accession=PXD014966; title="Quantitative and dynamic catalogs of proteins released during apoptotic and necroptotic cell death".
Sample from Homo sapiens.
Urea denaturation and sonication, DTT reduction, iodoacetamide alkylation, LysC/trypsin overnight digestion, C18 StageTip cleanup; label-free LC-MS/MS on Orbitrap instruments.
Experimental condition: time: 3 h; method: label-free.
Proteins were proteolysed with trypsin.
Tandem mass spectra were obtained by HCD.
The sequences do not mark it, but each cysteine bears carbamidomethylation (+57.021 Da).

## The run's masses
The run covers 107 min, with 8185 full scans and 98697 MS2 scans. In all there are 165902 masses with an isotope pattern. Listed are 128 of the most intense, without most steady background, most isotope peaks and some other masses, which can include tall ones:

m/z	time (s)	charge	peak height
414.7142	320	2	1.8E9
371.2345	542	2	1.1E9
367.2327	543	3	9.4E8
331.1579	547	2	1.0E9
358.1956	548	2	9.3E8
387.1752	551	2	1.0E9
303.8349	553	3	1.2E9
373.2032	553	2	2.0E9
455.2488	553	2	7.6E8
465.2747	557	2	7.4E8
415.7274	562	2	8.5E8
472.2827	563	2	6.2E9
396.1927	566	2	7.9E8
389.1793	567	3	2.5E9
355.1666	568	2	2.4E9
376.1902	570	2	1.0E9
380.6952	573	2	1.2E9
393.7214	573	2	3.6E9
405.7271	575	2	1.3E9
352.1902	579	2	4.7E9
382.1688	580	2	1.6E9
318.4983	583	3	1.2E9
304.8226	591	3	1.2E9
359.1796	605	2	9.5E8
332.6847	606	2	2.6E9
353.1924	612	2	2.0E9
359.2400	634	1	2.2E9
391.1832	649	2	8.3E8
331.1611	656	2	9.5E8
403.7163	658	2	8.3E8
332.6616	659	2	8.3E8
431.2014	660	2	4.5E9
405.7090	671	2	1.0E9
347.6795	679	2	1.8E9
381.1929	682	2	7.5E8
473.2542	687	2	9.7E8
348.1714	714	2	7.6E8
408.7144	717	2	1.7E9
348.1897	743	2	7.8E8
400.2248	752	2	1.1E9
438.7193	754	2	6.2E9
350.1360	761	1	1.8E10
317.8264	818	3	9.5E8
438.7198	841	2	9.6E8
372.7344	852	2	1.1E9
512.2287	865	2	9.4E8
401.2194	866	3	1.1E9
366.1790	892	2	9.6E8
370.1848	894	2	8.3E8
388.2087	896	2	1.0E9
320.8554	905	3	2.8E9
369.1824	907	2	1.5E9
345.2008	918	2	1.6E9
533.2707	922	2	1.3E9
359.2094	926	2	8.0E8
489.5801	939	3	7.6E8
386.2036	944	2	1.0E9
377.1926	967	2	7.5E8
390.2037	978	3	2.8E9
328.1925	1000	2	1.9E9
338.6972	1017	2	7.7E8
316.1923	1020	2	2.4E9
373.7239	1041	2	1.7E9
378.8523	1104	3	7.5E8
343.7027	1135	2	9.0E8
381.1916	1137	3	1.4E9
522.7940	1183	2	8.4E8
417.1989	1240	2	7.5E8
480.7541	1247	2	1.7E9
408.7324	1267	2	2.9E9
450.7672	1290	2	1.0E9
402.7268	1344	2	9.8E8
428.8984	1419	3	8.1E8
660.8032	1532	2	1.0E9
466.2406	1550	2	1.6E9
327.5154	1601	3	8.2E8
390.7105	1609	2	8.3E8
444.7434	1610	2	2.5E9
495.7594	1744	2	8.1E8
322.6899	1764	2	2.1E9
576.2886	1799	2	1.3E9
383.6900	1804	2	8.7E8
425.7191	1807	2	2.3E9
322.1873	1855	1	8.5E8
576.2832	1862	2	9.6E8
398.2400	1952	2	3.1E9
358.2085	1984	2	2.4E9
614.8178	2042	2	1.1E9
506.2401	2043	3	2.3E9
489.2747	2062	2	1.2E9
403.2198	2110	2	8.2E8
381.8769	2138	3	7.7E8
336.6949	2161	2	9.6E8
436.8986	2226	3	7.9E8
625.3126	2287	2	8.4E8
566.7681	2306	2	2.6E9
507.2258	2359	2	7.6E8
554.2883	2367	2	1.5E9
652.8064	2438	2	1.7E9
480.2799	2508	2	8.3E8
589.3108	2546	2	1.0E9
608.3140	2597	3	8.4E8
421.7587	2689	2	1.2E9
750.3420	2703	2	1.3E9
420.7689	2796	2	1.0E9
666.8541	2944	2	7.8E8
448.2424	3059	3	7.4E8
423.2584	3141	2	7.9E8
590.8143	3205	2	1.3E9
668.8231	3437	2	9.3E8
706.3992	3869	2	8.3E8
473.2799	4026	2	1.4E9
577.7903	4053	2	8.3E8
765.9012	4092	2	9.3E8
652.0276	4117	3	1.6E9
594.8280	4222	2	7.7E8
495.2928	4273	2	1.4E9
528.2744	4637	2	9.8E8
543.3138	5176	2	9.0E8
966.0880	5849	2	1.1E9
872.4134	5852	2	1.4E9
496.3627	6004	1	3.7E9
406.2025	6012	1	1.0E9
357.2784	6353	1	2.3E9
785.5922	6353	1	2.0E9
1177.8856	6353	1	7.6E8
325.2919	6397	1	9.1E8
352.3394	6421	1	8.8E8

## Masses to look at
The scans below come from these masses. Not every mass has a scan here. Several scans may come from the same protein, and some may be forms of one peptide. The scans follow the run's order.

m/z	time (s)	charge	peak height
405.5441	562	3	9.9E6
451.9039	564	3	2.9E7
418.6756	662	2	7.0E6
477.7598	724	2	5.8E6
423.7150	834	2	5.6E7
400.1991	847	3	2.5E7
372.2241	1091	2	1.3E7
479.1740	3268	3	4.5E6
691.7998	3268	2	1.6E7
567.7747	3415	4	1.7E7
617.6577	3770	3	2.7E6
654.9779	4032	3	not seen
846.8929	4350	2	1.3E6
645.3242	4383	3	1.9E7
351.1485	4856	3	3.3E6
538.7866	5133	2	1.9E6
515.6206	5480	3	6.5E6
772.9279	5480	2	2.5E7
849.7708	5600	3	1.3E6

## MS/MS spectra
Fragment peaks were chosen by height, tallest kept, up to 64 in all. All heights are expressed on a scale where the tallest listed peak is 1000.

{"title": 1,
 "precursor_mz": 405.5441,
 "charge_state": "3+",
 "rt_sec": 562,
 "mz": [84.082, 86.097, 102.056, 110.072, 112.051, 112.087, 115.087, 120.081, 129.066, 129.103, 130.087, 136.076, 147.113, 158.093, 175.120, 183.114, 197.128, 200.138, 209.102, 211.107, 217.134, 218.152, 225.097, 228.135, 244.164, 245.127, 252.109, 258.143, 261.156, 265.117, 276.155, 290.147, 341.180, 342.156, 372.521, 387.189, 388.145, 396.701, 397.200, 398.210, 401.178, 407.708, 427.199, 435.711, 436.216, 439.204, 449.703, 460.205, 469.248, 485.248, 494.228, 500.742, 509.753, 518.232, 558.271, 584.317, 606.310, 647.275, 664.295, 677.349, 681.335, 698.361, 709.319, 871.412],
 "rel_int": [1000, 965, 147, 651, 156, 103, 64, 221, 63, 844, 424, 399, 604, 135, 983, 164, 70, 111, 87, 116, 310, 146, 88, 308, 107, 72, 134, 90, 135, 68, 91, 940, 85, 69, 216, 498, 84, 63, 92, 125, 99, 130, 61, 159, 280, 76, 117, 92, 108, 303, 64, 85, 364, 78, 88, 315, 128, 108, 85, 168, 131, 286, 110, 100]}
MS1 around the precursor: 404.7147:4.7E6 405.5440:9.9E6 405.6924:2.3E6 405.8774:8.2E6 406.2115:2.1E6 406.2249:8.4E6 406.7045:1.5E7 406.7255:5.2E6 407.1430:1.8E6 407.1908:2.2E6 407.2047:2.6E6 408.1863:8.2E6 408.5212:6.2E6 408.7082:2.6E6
Rank 1: VPFGHAHNHAK
Estimated confidence: 0.99
From: Armadillo repeat-containing protein 6 (ARMC6, Q6NXE6)
Ion assignments: imm. K-NH3 (84.082); y1-H2O (129.103); imm. H (110.072); y1 (147.113); y1-NH3 (130.087); y9++ (509.753); y8++ (436.216); imm. F (120.081); y10+++ (372.521); y6 (677.349); y2 (218.152); y7++ (407.708); y5 (606.310); y2-H2O (200.138); y4 (469.248); y8 (871.412); internal HAHN (460.205); y10++ (558.271); b2 (197.128); internal FGH (342.156)

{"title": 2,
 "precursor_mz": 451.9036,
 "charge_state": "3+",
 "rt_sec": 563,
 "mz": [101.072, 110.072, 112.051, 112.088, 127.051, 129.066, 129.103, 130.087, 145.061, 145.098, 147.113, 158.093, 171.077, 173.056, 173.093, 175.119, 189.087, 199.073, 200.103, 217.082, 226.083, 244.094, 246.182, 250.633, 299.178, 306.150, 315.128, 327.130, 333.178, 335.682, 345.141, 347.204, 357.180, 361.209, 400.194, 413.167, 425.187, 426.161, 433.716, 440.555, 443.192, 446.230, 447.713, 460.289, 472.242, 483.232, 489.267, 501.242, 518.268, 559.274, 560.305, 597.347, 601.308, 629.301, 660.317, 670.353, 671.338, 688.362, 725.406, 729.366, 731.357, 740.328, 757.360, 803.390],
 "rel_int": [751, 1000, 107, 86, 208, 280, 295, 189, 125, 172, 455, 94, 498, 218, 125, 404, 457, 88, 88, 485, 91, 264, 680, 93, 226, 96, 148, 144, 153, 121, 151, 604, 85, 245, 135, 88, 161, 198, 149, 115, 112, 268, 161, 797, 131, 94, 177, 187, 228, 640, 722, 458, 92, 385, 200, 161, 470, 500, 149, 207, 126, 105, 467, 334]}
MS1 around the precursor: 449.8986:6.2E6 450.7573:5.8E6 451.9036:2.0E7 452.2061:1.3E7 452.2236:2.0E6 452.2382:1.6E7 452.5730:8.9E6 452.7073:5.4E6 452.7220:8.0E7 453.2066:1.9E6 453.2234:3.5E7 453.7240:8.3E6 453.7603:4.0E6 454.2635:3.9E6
Rank 1: RENTQQHITAR
Estimated confidence: 0.99
From: Cathepsin G (CTSG, P08311)
Ion assignments: imm. H (110.072); y4 (460.289); imm. Q (101.072); y3 (347.204); b6 (757.360); y5 (597.347); y1 (175.119); b5 (629.301); parent-NH3+++ (446.230); y5++ (299.178); a6 (729.366); b4 (501.242); b7++ (447.713); y6 (725.406); b3 (400.194); b6-NH3 (740.328); b5-H2O++ (306.150); y1-NH3 (158.093); b4-H2O (483.232); a5 (601.308); imm. R-NH3 (112.088)
Likely also present: GDATPEGEK, 2+, precursor 452.21. Ions: y1 (147.113); b2 (173.056); b3 (244.094); y3 (333.178); b4 (345.141); y5 (559.274); y6 (660.317); y7 (731.357)

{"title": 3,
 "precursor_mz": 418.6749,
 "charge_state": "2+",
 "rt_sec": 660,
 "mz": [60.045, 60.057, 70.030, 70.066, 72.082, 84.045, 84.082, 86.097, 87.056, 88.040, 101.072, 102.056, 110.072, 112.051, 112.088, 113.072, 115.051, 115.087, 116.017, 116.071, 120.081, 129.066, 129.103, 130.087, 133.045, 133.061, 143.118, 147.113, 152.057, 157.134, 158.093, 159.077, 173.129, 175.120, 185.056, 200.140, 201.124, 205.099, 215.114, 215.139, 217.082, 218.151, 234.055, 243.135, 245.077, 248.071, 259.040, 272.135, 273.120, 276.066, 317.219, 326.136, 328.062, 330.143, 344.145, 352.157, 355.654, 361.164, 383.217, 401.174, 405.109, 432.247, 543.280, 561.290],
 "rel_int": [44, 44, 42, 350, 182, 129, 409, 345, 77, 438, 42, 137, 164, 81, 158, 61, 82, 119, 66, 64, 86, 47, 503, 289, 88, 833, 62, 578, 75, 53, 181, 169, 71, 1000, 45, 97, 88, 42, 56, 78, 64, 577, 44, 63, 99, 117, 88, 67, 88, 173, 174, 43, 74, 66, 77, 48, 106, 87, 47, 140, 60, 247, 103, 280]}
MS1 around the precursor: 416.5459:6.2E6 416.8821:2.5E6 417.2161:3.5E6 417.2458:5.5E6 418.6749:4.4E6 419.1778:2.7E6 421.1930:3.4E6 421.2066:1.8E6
Rank 1: DCEDVAK
Estimated confidence: 0.99
From: Armadillo repeat-containing protein 6 (ARMC6, Q6NXE6)
Ion assignments: y1 (147.113); y2 (218.151); y1-H2O (129.103); a1 (88.040); imm. K-NH3 (84.082); y1-NH3 (130.087); y5 (561.290); y4 (432.247); imm. V (72.082); y3 (317.219); b2 (276.066); imm. E (102.056); imm. E-H2O (84.045); a2 (248.071); y5-H2O (543.280); y2-H2O (200.140); imm. C(cam) (133.045); y2-NH3 (201.124); y6++ (361.164); internal EDV (344.145); b3 (405.109); y6-H2O++ (352.157); internal EDV-H2O (326.136)

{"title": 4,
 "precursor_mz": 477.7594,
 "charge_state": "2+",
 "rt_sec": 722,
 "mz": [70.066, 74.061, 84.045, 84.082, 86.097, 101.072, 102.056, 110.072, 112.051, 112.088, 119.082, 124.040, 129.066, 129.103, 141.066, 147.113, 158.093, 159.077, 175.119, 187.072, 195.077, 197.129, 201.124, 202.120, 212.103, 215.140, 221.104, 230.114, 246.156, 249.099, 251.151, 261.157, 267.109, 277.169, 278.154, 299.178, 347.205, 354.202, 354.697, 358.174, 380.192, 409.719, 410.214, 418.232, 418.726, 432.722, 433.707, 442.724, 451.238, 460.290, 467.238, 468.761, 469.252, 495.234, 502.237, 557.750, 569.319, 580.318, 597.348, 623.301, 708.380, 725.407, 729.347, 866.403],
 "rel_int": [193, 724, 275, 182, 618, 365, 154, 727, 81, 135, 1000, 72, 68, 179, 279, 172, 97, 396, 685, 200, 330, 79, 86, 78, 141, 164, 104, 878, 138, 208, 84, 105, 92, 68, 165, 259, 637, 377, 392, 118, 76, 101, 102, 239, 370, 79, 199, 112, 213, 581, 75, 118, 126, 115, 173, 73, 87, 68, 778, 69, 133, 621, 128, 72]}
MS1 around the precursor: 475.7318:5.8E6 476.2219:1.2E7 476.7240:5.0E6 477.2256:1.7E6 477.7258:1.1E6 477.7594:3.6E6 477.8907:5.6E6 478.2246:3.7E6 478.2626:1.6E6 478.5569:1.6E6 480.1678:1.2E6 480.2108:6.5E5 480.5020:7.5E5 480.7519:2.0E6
Relative to scan 2, this peptide measures about 399.18 Da lighter. The peaks in common include that scan's y1, y3, y4, y5, y5++ and y6. Moved by the same mass: scan 2's b5 to 230.114 (b2 here), b6 to 358.174 (b3 here).
Rank 1: TQQHITAR
Estimated confidence: 0.99
From: Cathepsin G (CTSG, P08311)
Ion assignments: b2 (230.114); y5 (597.348); imm. H (110.072); a1 (74.061); y1 (175.119); y3 (347.205); y6 (725.407); imm. L/I (86.097); y4 (460.290); y6-NH3++ (354.697); y6-H2O++ (354.202); y7-NH3++ (418.726); imm. Q (101.072); imm. Q-NH3 (84.045); y5++ (299.178); y7-H2O++ (418.232); internal IT (215.140); b2-H2O (212.103); y2 (246.156); imm. R-NH3 (112.088); y6-NH3 (708.380); parent-NH3++ (469.252); b3 (358.174); b4 (495.234); y1-NH3 (158.093); internal HI (251.151); internal IT-H2O (197.129); a2 (202.120); a4 (467.238); y5-NH3 (580.318)

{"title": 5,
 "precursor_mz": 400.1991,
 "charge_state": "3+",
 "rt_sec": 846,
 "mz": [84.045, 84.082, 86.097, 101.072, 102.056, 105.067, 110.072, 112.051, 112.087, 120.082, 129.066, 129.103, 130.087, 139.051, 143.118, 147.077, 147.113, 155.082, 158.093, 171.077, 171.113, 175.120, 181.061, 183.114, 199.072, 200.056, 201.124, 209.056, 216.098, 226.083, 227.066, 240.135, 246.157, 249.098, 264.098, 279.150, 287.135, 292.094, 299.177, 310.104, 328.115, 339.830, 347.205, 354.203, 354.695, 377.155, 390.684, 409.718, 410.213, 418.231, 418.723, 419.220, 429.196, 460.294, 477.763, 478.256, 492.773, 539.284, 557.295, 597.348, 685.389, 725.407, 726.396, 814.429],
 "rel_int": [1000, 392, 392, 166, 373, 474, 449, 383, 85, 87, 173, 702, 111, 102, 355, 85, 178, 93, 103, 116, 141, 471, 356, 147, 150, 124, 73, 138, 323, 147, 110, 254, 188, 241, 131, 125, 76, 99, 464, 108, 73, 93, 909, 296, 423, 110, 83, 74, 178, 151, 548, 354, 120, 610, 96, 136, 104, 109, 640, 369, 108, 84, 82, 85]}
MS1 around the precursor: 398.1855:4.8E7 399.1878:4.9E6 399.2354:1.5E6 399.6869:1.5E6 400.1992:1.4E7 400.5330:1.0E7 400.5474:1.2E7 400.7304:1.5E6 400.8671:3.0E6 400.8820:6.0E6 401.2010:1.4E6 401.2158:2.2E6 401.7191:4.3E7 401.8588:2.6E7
Against scan 2, this peptide measures about 155.11 Da lighter. The peaks in common include that scan's y1, y3, y4, y5, y5++ and y6.
Rank 1: ENTQ(+0.98)QHITAR
Estimated confidence: 0.50
Other possibilities: EN(+0.98)TQQHITAR [0.25]; ENTQQ(+0.98)HITAR [0.20]
From: Cathepsin G (CTSG, P08311)
Ion assignments for the first candidate: imm. E-H2O (84.045); y3 (347.205); y4 (460.294); y7-H2O++ (418.723); y1 (175.120); y5++ (299.177); imm. H (110.072); y6-NH3++ (354.695); imm. L/I (86.097); a1 (102.056); y5 (597.348); y7-NH3++ (419.220); a2 (216.098); y6-H2O++ (354.203); y2 (246.157); imm. Q (101.072); b2-H2O (226.083); y8++ (478.256); b2-NH3 (227.066); y1-NH3 (158.093); imm. R-NH3 (112.087); y6 (725.407); b3-NH3 (328.115)

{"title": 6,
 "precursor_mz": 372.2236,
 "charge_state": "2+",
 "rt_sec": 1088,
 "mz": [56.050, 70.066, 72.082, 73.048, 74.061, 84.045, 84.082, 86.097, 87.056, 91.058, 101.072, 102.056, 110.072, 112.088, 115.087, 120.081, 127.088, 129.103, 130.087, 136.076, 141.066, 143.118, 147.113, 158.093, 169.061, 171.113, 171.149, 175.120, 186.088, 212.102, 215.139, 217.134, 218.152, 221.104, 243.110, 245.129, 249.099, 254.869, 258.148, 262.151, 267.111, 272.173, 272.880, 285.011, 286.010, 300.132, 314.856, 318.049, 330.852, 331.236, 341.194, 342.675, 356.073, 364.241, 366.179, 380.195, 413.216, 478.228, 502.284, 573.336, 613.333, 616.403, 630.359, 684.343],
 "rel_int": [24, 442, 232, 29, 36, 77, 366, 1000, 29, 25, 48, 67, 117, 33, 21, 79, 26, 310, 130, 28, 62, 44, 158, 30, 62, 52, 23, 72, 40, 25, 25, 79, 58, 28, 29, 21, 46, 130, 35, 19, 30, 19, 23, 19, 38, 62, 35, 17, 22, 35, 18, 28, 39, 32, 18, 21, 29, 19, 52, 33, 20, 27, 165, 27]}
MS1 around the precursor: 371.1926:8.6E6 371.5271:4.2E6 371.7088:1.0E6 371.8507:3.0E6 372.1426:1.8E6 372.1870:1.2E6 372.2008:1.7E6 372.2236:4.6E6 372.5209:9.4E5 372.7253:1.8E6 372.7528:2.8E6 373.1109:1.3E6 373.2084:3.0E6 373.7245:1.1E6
Rank 1: LGNQLAK
Estimated confidence: 0.95
From: Presequence protease, mitochondrial (PITRM1, Q5JRX3)
Ion assignments: imm. L/I (86.097); imm. K-NH3 (84.082); y1-H2O (129.103); y6 (630.359); y1 (147.113); y1-NH3 (130.087); imm. Q-NH3 (84.045); internal GNQ (300.132); y2 (218.152); b2 (171.113); imm. Q (101.072); a2 (143.118); y3 (331.236); y5 (573.336); b4 (413.216); imm. N (87.056); y6-NH3 (613.333)

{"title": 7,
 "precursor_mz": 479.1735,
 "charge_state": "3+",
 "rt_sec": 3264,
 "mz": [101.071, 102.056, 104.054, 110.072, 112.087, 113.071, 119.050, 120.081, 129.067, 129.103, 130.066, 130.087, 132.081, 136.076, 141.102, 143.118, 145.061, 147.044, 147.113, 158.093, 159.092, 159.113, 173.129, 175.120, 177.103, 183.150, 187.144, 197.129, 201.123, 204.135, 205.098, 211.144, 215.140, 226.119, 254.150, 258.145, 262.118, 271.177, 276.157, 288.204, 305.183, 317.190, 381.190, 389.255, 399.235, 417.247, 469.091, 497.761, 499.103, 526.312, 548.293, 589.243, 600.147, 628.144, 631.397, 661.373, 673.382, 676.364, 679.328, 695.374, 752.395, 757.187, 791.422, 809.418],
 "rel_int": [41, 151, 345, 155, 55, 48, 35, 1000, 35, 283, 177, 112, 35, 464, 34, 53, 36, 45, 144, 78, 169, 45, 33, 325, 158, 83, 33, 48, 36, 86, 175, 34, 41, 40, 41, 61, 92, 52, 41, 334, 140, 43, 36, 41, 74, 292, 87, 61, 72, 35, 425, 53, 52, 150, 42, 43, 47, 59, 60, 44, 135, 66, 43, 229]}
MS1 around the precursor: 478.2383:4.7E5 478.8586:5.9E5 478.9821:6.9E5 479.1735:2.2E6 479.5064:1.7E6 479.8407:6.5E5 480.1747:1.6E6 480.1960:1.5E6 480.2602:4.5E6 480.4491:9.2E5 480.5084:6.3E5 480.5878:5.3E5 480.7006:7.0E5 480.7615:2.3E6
Rank 1: GSVSDEEMMELR with an iron(III) ion in place of three protons (+52.911 Da) (unlocalised)
Estimated confidence: 0.90
From: Plastin-2 (LCP1, P13796)
Ion assignments: y4 (548.293); imm. M (104.054); y2 (288.204); y1 (175.120); y3 (417.247); imm. E (102.056); b6 (628.144); y1-NH3 (158.093); y3-H2O (399.235); b5 (499.103); b7 (757.187); y5 (679.328); imm. R-NH3 (112.087); y2-NH3 (271.177); a6 (600.147); b3-H2O (226.119); b2 (145.061)

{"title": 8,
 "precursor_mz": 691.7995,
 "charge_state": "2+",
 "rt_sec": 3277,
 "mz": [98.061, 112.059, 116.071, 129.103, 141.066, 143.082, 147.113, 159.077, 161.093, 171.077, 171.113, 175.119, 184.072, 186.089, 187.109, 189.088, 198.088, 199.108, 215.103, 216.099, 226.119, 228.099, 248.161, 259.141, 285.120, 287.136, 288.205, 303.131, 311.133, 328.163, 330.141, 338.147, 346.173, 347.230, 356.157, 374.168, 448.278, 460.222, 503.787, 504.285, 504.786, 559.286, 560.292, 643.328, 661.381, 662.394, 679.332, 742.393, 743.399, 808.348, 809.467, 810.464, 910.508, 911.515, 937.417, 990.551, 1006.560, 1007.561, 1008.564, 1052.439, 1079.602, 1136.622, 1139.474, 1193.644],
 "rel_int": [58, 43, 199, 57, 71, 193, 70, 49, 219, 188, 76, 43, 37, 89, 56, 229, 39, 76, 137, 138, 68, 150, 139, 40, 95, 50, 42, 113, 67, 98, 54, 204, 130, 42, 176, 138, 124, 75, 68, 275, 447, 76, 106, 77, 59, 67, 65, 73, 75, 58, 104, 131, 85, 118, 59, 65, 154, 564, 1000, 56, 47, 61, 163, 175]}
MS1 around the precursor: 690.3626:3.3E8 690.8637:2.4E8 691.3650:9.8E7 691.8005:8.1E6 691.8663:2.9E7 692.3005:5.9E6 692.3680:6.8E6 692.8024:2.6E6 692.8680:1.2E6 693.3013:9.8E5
Against scan 7, this peptide measures about 52.91 Da lighter. Shared peaks include that scan's y1, y2 and y5.
Rank 1: GSVSDEEMMELR
Estimated confidence: 0.90
From: Plastin-2 (LCP1, P13796)
Ion assignments: y9 (1139.474); b3-H2O (226.119); y5 (679.332); y7 (937.417); y8 (1052.439); y1 (175.119); y2 (288.205)
Likely also present: STGGAPTFNVTVTK, 2+, precursor 690.36. Ions: y1 (147.113); b2 (189.088); y2 (248.161); b4 (303.131); y3 (347.230); b5 (374.168); y4 (448.278); y9 (1006.560)

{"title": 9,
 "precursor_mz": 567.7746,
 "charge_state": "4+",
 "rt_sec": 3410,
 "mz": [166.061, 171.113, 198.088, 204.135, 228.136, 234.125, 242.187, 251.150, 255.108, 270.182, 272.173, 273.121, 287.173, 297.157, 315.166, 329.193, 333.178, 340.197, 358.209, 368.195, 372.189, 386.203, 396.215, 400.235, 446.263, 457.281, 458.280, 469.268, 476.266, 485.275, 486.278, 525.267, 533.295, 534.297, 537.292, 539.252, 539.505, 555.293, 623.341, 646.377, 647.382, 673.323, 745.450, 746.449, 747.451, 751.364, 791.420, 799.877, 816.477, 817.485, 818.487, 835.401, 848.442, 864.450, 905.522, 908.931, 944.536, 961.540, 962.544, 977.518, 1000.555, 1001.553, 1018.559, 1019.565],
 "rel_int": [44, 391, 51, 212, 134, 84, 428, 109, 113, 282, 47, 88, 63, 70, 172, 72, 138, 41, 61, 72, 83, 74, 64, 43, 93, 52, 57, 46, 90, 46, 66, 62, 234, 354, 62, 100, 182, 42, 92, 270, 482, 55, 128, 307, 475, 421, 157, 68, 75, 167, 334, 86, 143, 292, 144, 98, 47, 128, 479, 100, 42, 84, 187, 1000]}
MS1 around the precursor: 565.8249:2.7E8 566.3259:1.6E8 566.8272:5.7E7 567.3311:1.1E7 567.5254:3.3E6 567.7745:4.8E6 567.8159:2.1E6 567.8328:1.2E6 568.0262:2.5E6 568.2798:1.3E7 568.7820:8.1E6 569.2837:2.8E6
Rank 1: unidentified

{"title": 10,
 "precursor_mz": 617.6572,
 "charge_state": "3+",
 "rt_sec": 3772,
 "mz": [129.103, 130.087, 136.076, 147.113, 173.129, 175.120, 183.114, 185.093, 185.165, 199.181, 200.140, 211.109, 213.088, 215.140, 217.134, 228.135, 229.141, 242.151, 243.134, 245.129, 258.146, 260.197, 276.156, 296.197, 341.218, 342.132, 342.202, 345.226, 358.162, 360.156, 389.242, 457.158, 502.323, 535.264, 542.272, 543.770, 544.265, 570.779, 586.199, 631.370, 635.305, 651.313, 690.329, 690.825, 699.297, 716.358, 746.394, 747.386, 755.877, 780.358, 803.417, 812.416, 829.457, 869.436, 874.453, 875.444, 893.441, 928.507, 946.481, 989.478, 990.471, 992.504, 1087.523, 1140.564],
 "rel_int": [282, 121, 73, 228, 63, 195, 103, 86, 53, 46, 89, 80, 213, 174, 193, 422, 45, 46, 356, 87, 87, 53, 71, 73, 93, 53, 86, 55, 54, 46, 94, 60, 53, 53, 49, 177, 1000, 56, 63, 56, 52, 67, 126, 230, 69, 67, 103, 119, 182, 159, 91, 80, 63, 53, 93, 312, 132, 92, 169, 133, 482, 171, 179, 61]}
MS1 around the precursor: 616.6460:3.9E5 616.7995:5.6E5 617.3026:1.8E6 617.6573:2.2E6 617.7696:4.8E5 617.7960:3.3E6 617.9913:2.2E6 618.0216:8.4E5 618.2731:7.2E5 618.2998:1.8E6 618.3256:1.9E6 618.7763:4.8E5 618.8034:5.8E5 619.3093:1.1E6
Rank 1: LNILQEGHAQCLEAVR
Estimated confidence: 0.99
From: Ankyrin repeat domain-containing protein 54 (ANKRD54, Q6NXT1)
Ion assignments: b2 (228.135); y7 (875.444); y12-NH3++ (690.825); y1 (175.120); y13++ (755.877); y8 (946.481); y12-H2O++ (690.329); y6 (747.386); b3 (341.218); y14-H2O++ (803.417); a2 (200.140); y14++ (812.416); b2-NH3 (211.109); y10 (1140.564); y10++ (570.779); y3 (345.226); y15++ (869.436); y11++ (635.305); y9++ (542.272)
Likely also present: FPDEDEILEK, 2+, precursor 617.80. Ions: y1 (147.113); b2 (245.129); y2 (276.156); b3 (360.156); y3 (389.242); y4 (502.323); y5 (631.370); y6 (746.394); y8 (990.471); y9 (1087.523)

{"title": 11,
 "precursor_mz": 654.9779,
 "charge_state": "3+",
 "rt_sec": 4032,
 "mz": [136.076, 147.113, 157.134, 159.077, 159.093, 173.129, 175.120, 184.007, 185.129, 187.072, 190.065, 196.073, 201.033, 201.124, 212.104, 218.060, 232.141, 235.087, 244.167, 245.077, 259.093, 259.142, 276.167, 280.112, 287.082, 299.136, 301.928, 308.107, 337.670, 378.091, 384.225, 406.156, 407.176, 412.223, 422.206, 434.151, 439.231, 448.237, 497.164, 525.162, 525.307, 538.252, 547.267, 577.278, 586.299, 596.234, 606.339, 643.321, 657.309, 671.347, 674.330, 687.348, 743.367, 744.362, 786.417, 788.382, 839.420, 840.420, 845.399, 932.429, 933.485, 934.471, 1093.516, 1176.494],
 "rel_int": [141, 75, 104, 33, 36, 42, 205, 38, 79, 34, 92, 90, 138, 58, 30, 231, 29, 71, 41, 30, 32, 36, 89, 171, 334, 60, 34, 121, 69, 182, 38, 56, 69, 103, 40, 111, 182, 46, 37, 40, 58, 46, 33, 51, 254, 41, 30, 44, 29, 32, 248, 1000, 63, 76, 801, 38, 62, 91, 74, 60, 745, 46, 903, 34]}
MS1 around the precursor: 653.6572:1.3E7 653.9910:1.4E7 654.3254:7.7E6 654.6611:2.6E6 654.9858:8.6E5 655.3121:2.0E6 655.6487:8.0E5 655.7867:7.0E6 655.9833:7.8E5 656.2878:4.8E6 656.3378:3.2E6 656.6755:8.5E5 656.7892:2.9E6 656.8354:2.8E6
Rank 1: no peptide assigned
Part of the spectrum fits: GCCFVTFYTR, 2+, precursor 655.79. Ions: y1 (175.120); b2 (218.060); y2 (276.167); b3 (378.091); y3 (439.231); b4 (525.162); y4 (586.299); y5 (687.348); y6 (786.417); y7 (933.485); y8 (1093.516)

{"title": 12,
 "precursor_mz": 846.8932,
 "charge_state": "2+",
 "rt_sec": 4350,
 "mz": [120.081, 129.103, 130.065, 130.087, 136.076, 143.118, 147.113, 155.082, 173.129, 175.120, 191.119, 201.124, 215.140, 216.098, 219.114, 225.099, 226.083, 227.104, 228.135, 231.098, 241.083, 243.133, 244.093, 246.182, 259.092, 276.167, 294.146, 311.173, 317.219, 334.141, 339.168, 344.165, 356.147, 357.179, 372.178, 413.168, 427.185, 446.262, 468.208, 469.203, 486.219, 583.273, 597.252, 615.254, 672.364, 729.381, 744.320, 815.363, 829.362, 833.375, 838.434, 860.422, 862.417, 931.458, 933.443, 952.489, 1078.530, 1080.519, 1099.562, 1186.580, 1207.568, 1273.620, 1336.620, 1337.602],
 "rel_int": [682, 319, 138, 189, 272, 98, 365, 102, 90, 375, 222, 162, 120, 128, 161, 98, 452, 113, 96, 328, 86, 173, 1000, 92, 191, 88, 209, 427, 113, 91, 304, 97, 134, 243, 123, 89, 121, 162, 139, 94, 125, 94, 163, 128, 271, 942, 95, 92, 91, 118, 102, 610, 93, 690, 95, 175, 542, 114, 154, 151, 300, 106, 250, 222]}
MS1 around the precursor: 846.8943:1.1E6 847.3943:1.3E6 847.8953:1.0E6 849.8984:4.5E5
Rank 1: ENIEEFAMGPEEAVK
Estimated confidence: 0.99
From: Armadillo repeat-containing protein 6 (ARMC6, Q6NXE6)
Ion assignments: b2 (244.093); y7 (729.381); y9 (931.458); imm. F (120.081); y8 (860.422); y10 (1078.530); b2-H2O (226.083); y1 (147.113); internal EE-CO (231.098); y1-H2O (129.103); b3-H2O (339.168); y11 (1207.568); y6 (672.364); y12 (1336.620); b3 (357.179); internal FA-CO (191.119); internal EE (259.092); y1-NH3 (130.087); internal IE (243.133); b5-H2O (597.252); y4 (446.262); internal FA (219.114); b4-H2O (468.208); internal PEE (356.147); a2 (216.098); b4 (486.219); internal IEE (372.178); internal PEEA (427.185); internal IE-CO (215.140); b7 (833.375); internal PE (227.104); y3 (317.219); internal GP (155.082); internal NI (228.135); b6-H2O (744.320); y2 (246.182); b7-H2O (815.363); internal GPEE (413.168); internal EE-H2O (241.083)

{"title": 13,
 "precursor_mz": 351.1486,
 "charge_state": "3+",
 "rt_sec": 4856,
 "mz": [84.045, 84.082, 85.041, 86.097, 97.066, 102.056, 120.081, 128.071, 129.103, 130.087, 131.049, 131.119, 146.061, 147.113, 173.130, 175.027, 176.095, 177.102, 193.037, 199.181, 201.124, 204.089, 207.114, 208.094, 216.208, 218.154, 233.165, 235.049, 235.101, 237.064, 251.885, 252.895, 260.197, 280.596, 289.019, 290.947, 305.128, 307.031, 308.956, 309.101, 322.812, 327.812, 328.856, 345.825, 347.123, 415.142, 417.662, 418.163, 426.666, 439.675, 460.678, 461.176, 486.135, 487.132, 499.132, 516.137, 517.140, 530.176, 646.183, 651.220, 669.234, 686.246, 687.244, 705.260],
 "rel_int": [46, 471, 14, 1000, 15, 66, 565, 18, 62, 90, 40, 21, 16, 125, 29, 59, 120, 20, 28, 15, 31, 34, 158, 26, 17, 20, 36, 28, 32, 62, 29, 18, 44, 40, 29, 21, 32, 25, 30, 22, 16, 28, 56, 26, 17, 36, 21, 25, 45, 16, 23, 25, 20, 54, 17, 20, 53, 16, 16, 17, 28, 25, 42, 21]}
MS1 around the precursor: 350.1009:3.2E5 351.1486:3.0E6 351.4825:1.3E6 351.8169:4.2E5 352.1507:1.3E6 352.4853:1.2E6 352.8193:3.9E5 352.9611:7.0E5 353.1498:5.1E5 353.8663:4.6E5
Rank 1: ISFDEFIK plus an iron(III) ion in place of three protons (+52.911 Da), site not determined
Estimated confidence: 0.35
From: Plastin-2 (LCP1, P13796), if the peptide is right
Ion assignments: imm. L/I (86.097); imm. F (120.081); imm. K-NH3 (84.082); y1 (147.113); y1-NH3 (130.087); imm. E (102.056); y1-H2O (129.103); imm. E-H2O (84.045); y2 (260.197); b2 (201.124); a2 (173.130); y5-H2O (686.246); y7-H2O++ isotope (461.176); y7-H2O++ (460.678); b4 (516.137)

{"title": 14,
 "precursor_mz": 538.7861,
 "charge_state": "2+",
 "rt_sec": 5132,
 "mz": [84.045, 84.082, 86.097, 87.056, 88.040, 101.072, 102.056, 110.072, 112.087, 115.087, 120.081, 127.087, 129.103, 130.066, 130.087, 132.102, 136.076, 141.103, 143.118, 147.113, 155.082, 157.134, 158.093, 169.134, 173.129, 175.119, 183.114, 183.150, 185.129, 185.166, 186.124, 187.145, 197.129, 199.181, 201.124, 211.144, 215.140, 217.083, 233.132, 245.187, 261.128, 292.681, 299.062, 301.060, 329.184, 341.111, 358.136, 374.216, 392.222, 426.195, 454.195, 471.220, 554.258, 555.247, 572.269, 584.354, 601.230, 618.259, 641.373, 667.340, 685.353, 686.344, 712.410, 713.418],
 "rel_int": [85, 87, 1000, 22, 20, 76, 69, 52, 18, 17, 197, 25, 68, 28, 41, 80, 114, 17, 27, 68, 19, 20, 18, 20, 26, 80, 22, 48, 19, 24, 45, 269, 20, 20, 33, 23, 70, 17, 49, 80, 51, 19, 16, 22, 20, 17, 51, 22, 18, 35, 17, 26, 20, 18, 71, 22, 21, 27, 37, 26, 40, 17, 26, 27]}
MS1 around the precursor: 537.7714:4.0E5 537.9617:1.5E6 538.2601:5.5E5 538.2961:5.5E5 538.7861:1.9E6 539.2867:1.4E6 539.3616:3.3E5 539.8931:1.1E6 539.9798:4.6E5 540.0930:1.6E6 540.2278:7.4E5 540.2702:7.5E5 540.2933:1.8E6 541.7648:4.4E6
Rank 1: TIQNDIM(+15.99)LL
Estimated confidence: 0.75
From: Cathepsin G (CTSG, P08311), if the peptide is right
Ion assignments: imm. L/I (86.097); a2 (187.145); imm. Q-NH3 (84.045); y1 (132.102); y2 (245.187); imm. Q (101.072); b5 (572.269); b2 (215.140); internal IM(+15.99) (261.128); internal QND (358.136); internal IM(+15.99)-CO (233.132); b6 (685.353); internal IQND (471.220); b6-H2O (667.340); imm. N (87.056); b2-H2O (197.129); imm. D (88.040); b5-H2O (554.258); b5-NH3 (555.247); y3 (392.222)

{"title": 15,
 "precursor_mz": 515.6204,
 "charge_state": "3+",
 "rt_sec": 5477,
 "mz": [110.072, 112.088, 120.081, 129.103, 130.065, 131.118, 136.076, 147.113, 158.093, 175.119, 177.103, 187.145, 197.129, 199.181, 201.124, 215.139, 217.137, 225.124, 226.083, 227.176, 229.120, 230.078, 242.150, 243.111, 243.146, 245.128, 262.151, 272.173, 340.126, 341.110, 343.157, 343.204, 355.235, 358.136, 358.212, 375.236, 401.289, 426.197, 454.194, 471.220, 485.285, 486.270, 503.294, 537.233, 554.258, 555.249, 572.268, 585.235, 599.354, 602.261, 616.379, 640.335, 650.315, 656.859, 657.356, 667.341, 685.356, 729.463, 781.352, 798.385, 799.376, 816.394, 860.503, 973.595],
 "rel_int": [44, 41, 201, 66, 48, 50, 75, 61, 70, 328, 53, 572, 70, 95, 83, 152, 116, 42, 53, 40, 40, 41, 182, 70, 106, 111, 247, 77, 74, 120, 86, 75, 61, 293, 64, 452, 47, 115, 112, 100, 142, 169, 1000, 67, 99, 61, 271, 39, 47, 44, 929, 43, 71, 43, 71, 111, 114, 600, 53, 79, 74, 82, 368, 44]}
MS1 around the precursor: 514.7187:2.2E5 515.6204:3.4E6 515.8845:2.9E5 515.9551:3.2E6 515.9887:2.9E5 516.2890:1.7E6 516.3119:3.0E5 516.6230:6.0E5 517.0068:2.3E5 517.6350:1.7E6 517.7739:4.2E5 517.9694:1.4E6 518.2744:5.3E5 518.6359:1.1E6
Rank 1: TIQNDIMLLQLSR
Estimated confidence: 0.99
From: Cathepsin G (CTSG, P08311)
Ion assignments: y4 (503.294); y5 (616.379); y6 (729.463); a2 (187.145); y3 (375.236); y7 (860.503); y1 (175.119); internal QND (358.136); b5 (572.268); y2 (262.151); internal IQ (242.150); y4-NH3 (486.270); b2 (215.139); y4-H2O (485.285); b6 (685.356); y2-NH3 (245.128); b6-H2O (667.341); y4-H2O++ (243.146); internal IQND (471.220); b5-H2O (554.258); internal LL-CO (199.181); internal LS (201.124); b7 (816.394); b7-H2O (798.385); a6 (657.356); y1-NH3 (158.093); b2-H2O (197.129); internal QN (243.111); y3-NH3 (358.212); internal LLQ (355.235); y5-NH3 (599.354); y8 (973.595); y11-H2O++ (656.859); imm. R-NH3 (112.088); internal ND (230.078); internal DI (229.120); internal LL (227.176)

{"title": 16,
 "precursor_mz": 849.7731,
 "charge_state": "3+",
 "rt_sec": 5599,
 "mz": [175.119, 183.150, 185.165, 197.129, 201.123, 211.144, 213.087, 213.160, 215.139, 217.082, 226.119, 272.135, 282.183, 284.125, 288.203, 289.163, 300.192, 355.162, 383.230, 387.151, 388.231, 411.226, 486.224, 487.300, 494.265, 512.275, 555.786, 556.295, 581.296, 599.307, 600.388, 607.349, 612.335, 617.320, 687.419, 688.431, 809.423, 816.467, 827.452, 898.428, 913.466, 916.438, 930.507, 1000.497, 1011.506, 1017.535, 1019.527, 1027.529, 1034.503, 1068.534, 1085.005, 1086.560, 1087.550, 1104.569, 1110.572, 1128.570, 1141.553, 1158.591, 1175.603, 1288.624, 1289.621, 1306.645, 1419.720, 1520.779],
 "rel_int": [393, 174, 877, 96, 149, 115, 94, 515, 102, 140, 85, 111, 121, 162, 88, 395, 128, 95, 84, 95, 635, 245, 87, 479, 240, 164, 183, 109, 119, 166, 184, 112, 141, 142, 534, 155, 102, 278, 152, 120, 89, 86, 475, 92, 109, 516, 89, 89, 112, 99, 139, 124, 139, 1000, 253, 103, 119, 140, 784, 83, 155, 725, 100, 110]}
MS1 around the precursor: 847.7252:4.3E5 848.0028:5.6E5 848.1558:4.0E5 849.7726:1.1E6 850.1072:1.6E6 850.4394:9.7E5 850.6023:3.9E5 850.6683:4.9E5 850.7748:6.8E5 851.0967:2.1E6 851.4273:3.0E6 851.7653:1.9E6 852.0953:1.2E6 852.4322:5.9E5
Rank 1: VISESTPIAETIMASSNESLVVNR
Estimated confidence: 0.99
From: Lamina-associated polypeptide 2, isoforms beta/gamma (TMPO, P42167)
Ion assignments: y10 (1104.569); a2 (185.165); y11 (1175.603); y12 (1306.645); y3 (388.231); y6 (687.419); y9 (1017.535); b2 (213.160); y4 (487.300); y8 (930.507); y2 (289.163); y1 (175.119); y7 (816.467); b11-H2O (1110.572); b4-H2O (411.226); y5 (600.388); internal PI-CO (183.150); b6-H2O (599.307); internal PIAET (512.275); y12-NH3 (1289.621); b8 (827.452); internal IS (201.123); b6 (617.320); internal SE (217.082); y10-NH3 (1087.550); b3 (300.192); y10-H2O (1086.560); b3-H2O (282.183); internal PI (211.144); y2-NH3 (272.135); y14 (1520.779); internal TI (215.139); y13 (1419.720); internal TI-H2O (197.129); b10 (1027.529); internal TPIA (383.230); y12-H2O (1288.624)

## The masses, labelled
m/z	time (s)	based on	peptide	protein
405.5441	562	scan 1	VPFGHAHNHAK	ARMC6
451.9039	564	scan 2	RENTQQHITAR	CTSG
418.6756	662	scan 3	DCEDVAK	ARMC6
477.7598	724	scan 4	TQQHITAR	CTSG
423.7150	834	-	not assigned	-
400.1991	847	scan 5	ENTQ(+0.98)QHITAR (site uncertain)	CTSG
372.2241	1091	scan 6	LGNQLAK	PITRM1
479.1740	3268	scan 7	GSVSDEEMMELR, carrying an iron(III) ion in place of three protons (+52.911 Da) at an undetermined site	LCP1
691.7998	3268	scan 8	GSVSDEEMMELR	LCP1
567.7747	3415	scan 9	not assigned	-
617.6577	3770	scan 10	LNILQEGHAQCLEAVR	ANKRD54
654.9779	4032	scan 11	not assigned	-
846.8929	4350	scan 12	ENIEEFAMGPEEAVK	ARMC6
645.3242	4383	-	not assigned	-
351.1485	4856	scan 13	ISFDEFIK and an iron(III) ion in place of three protons (+52.911 Da), position not fixed by the fragments (only a guess)	LCP1, if the peptide is right
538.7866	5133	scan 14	TIQNDIM(+15.99)LL (uncertain)	CTSG, if the peptide is right
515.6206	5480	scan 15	TIQNDIMLLQLSR	CTSG
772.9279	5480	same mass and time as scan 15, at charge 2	TIQNDIMLLQLSR	CTSG
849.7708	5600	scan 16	VISESTPIAETIMASSNESLVVNR	TMPO

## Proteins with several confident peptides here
- Scans 1, 3 and 12: 3 peptides of Armadillo repeat-containing protein 6 (ARMC6, Q6NXE6). These scans cover residues 42-56, 257-267 and 470-476 of its 501 residues.
- Scans 2, 4, 5 and 15: 4 peptides of Cathepsin G (CTSG, P08311). These scans cover residues 82-92 and 104-116 of its 255 residues. Scan 14 may belong here too.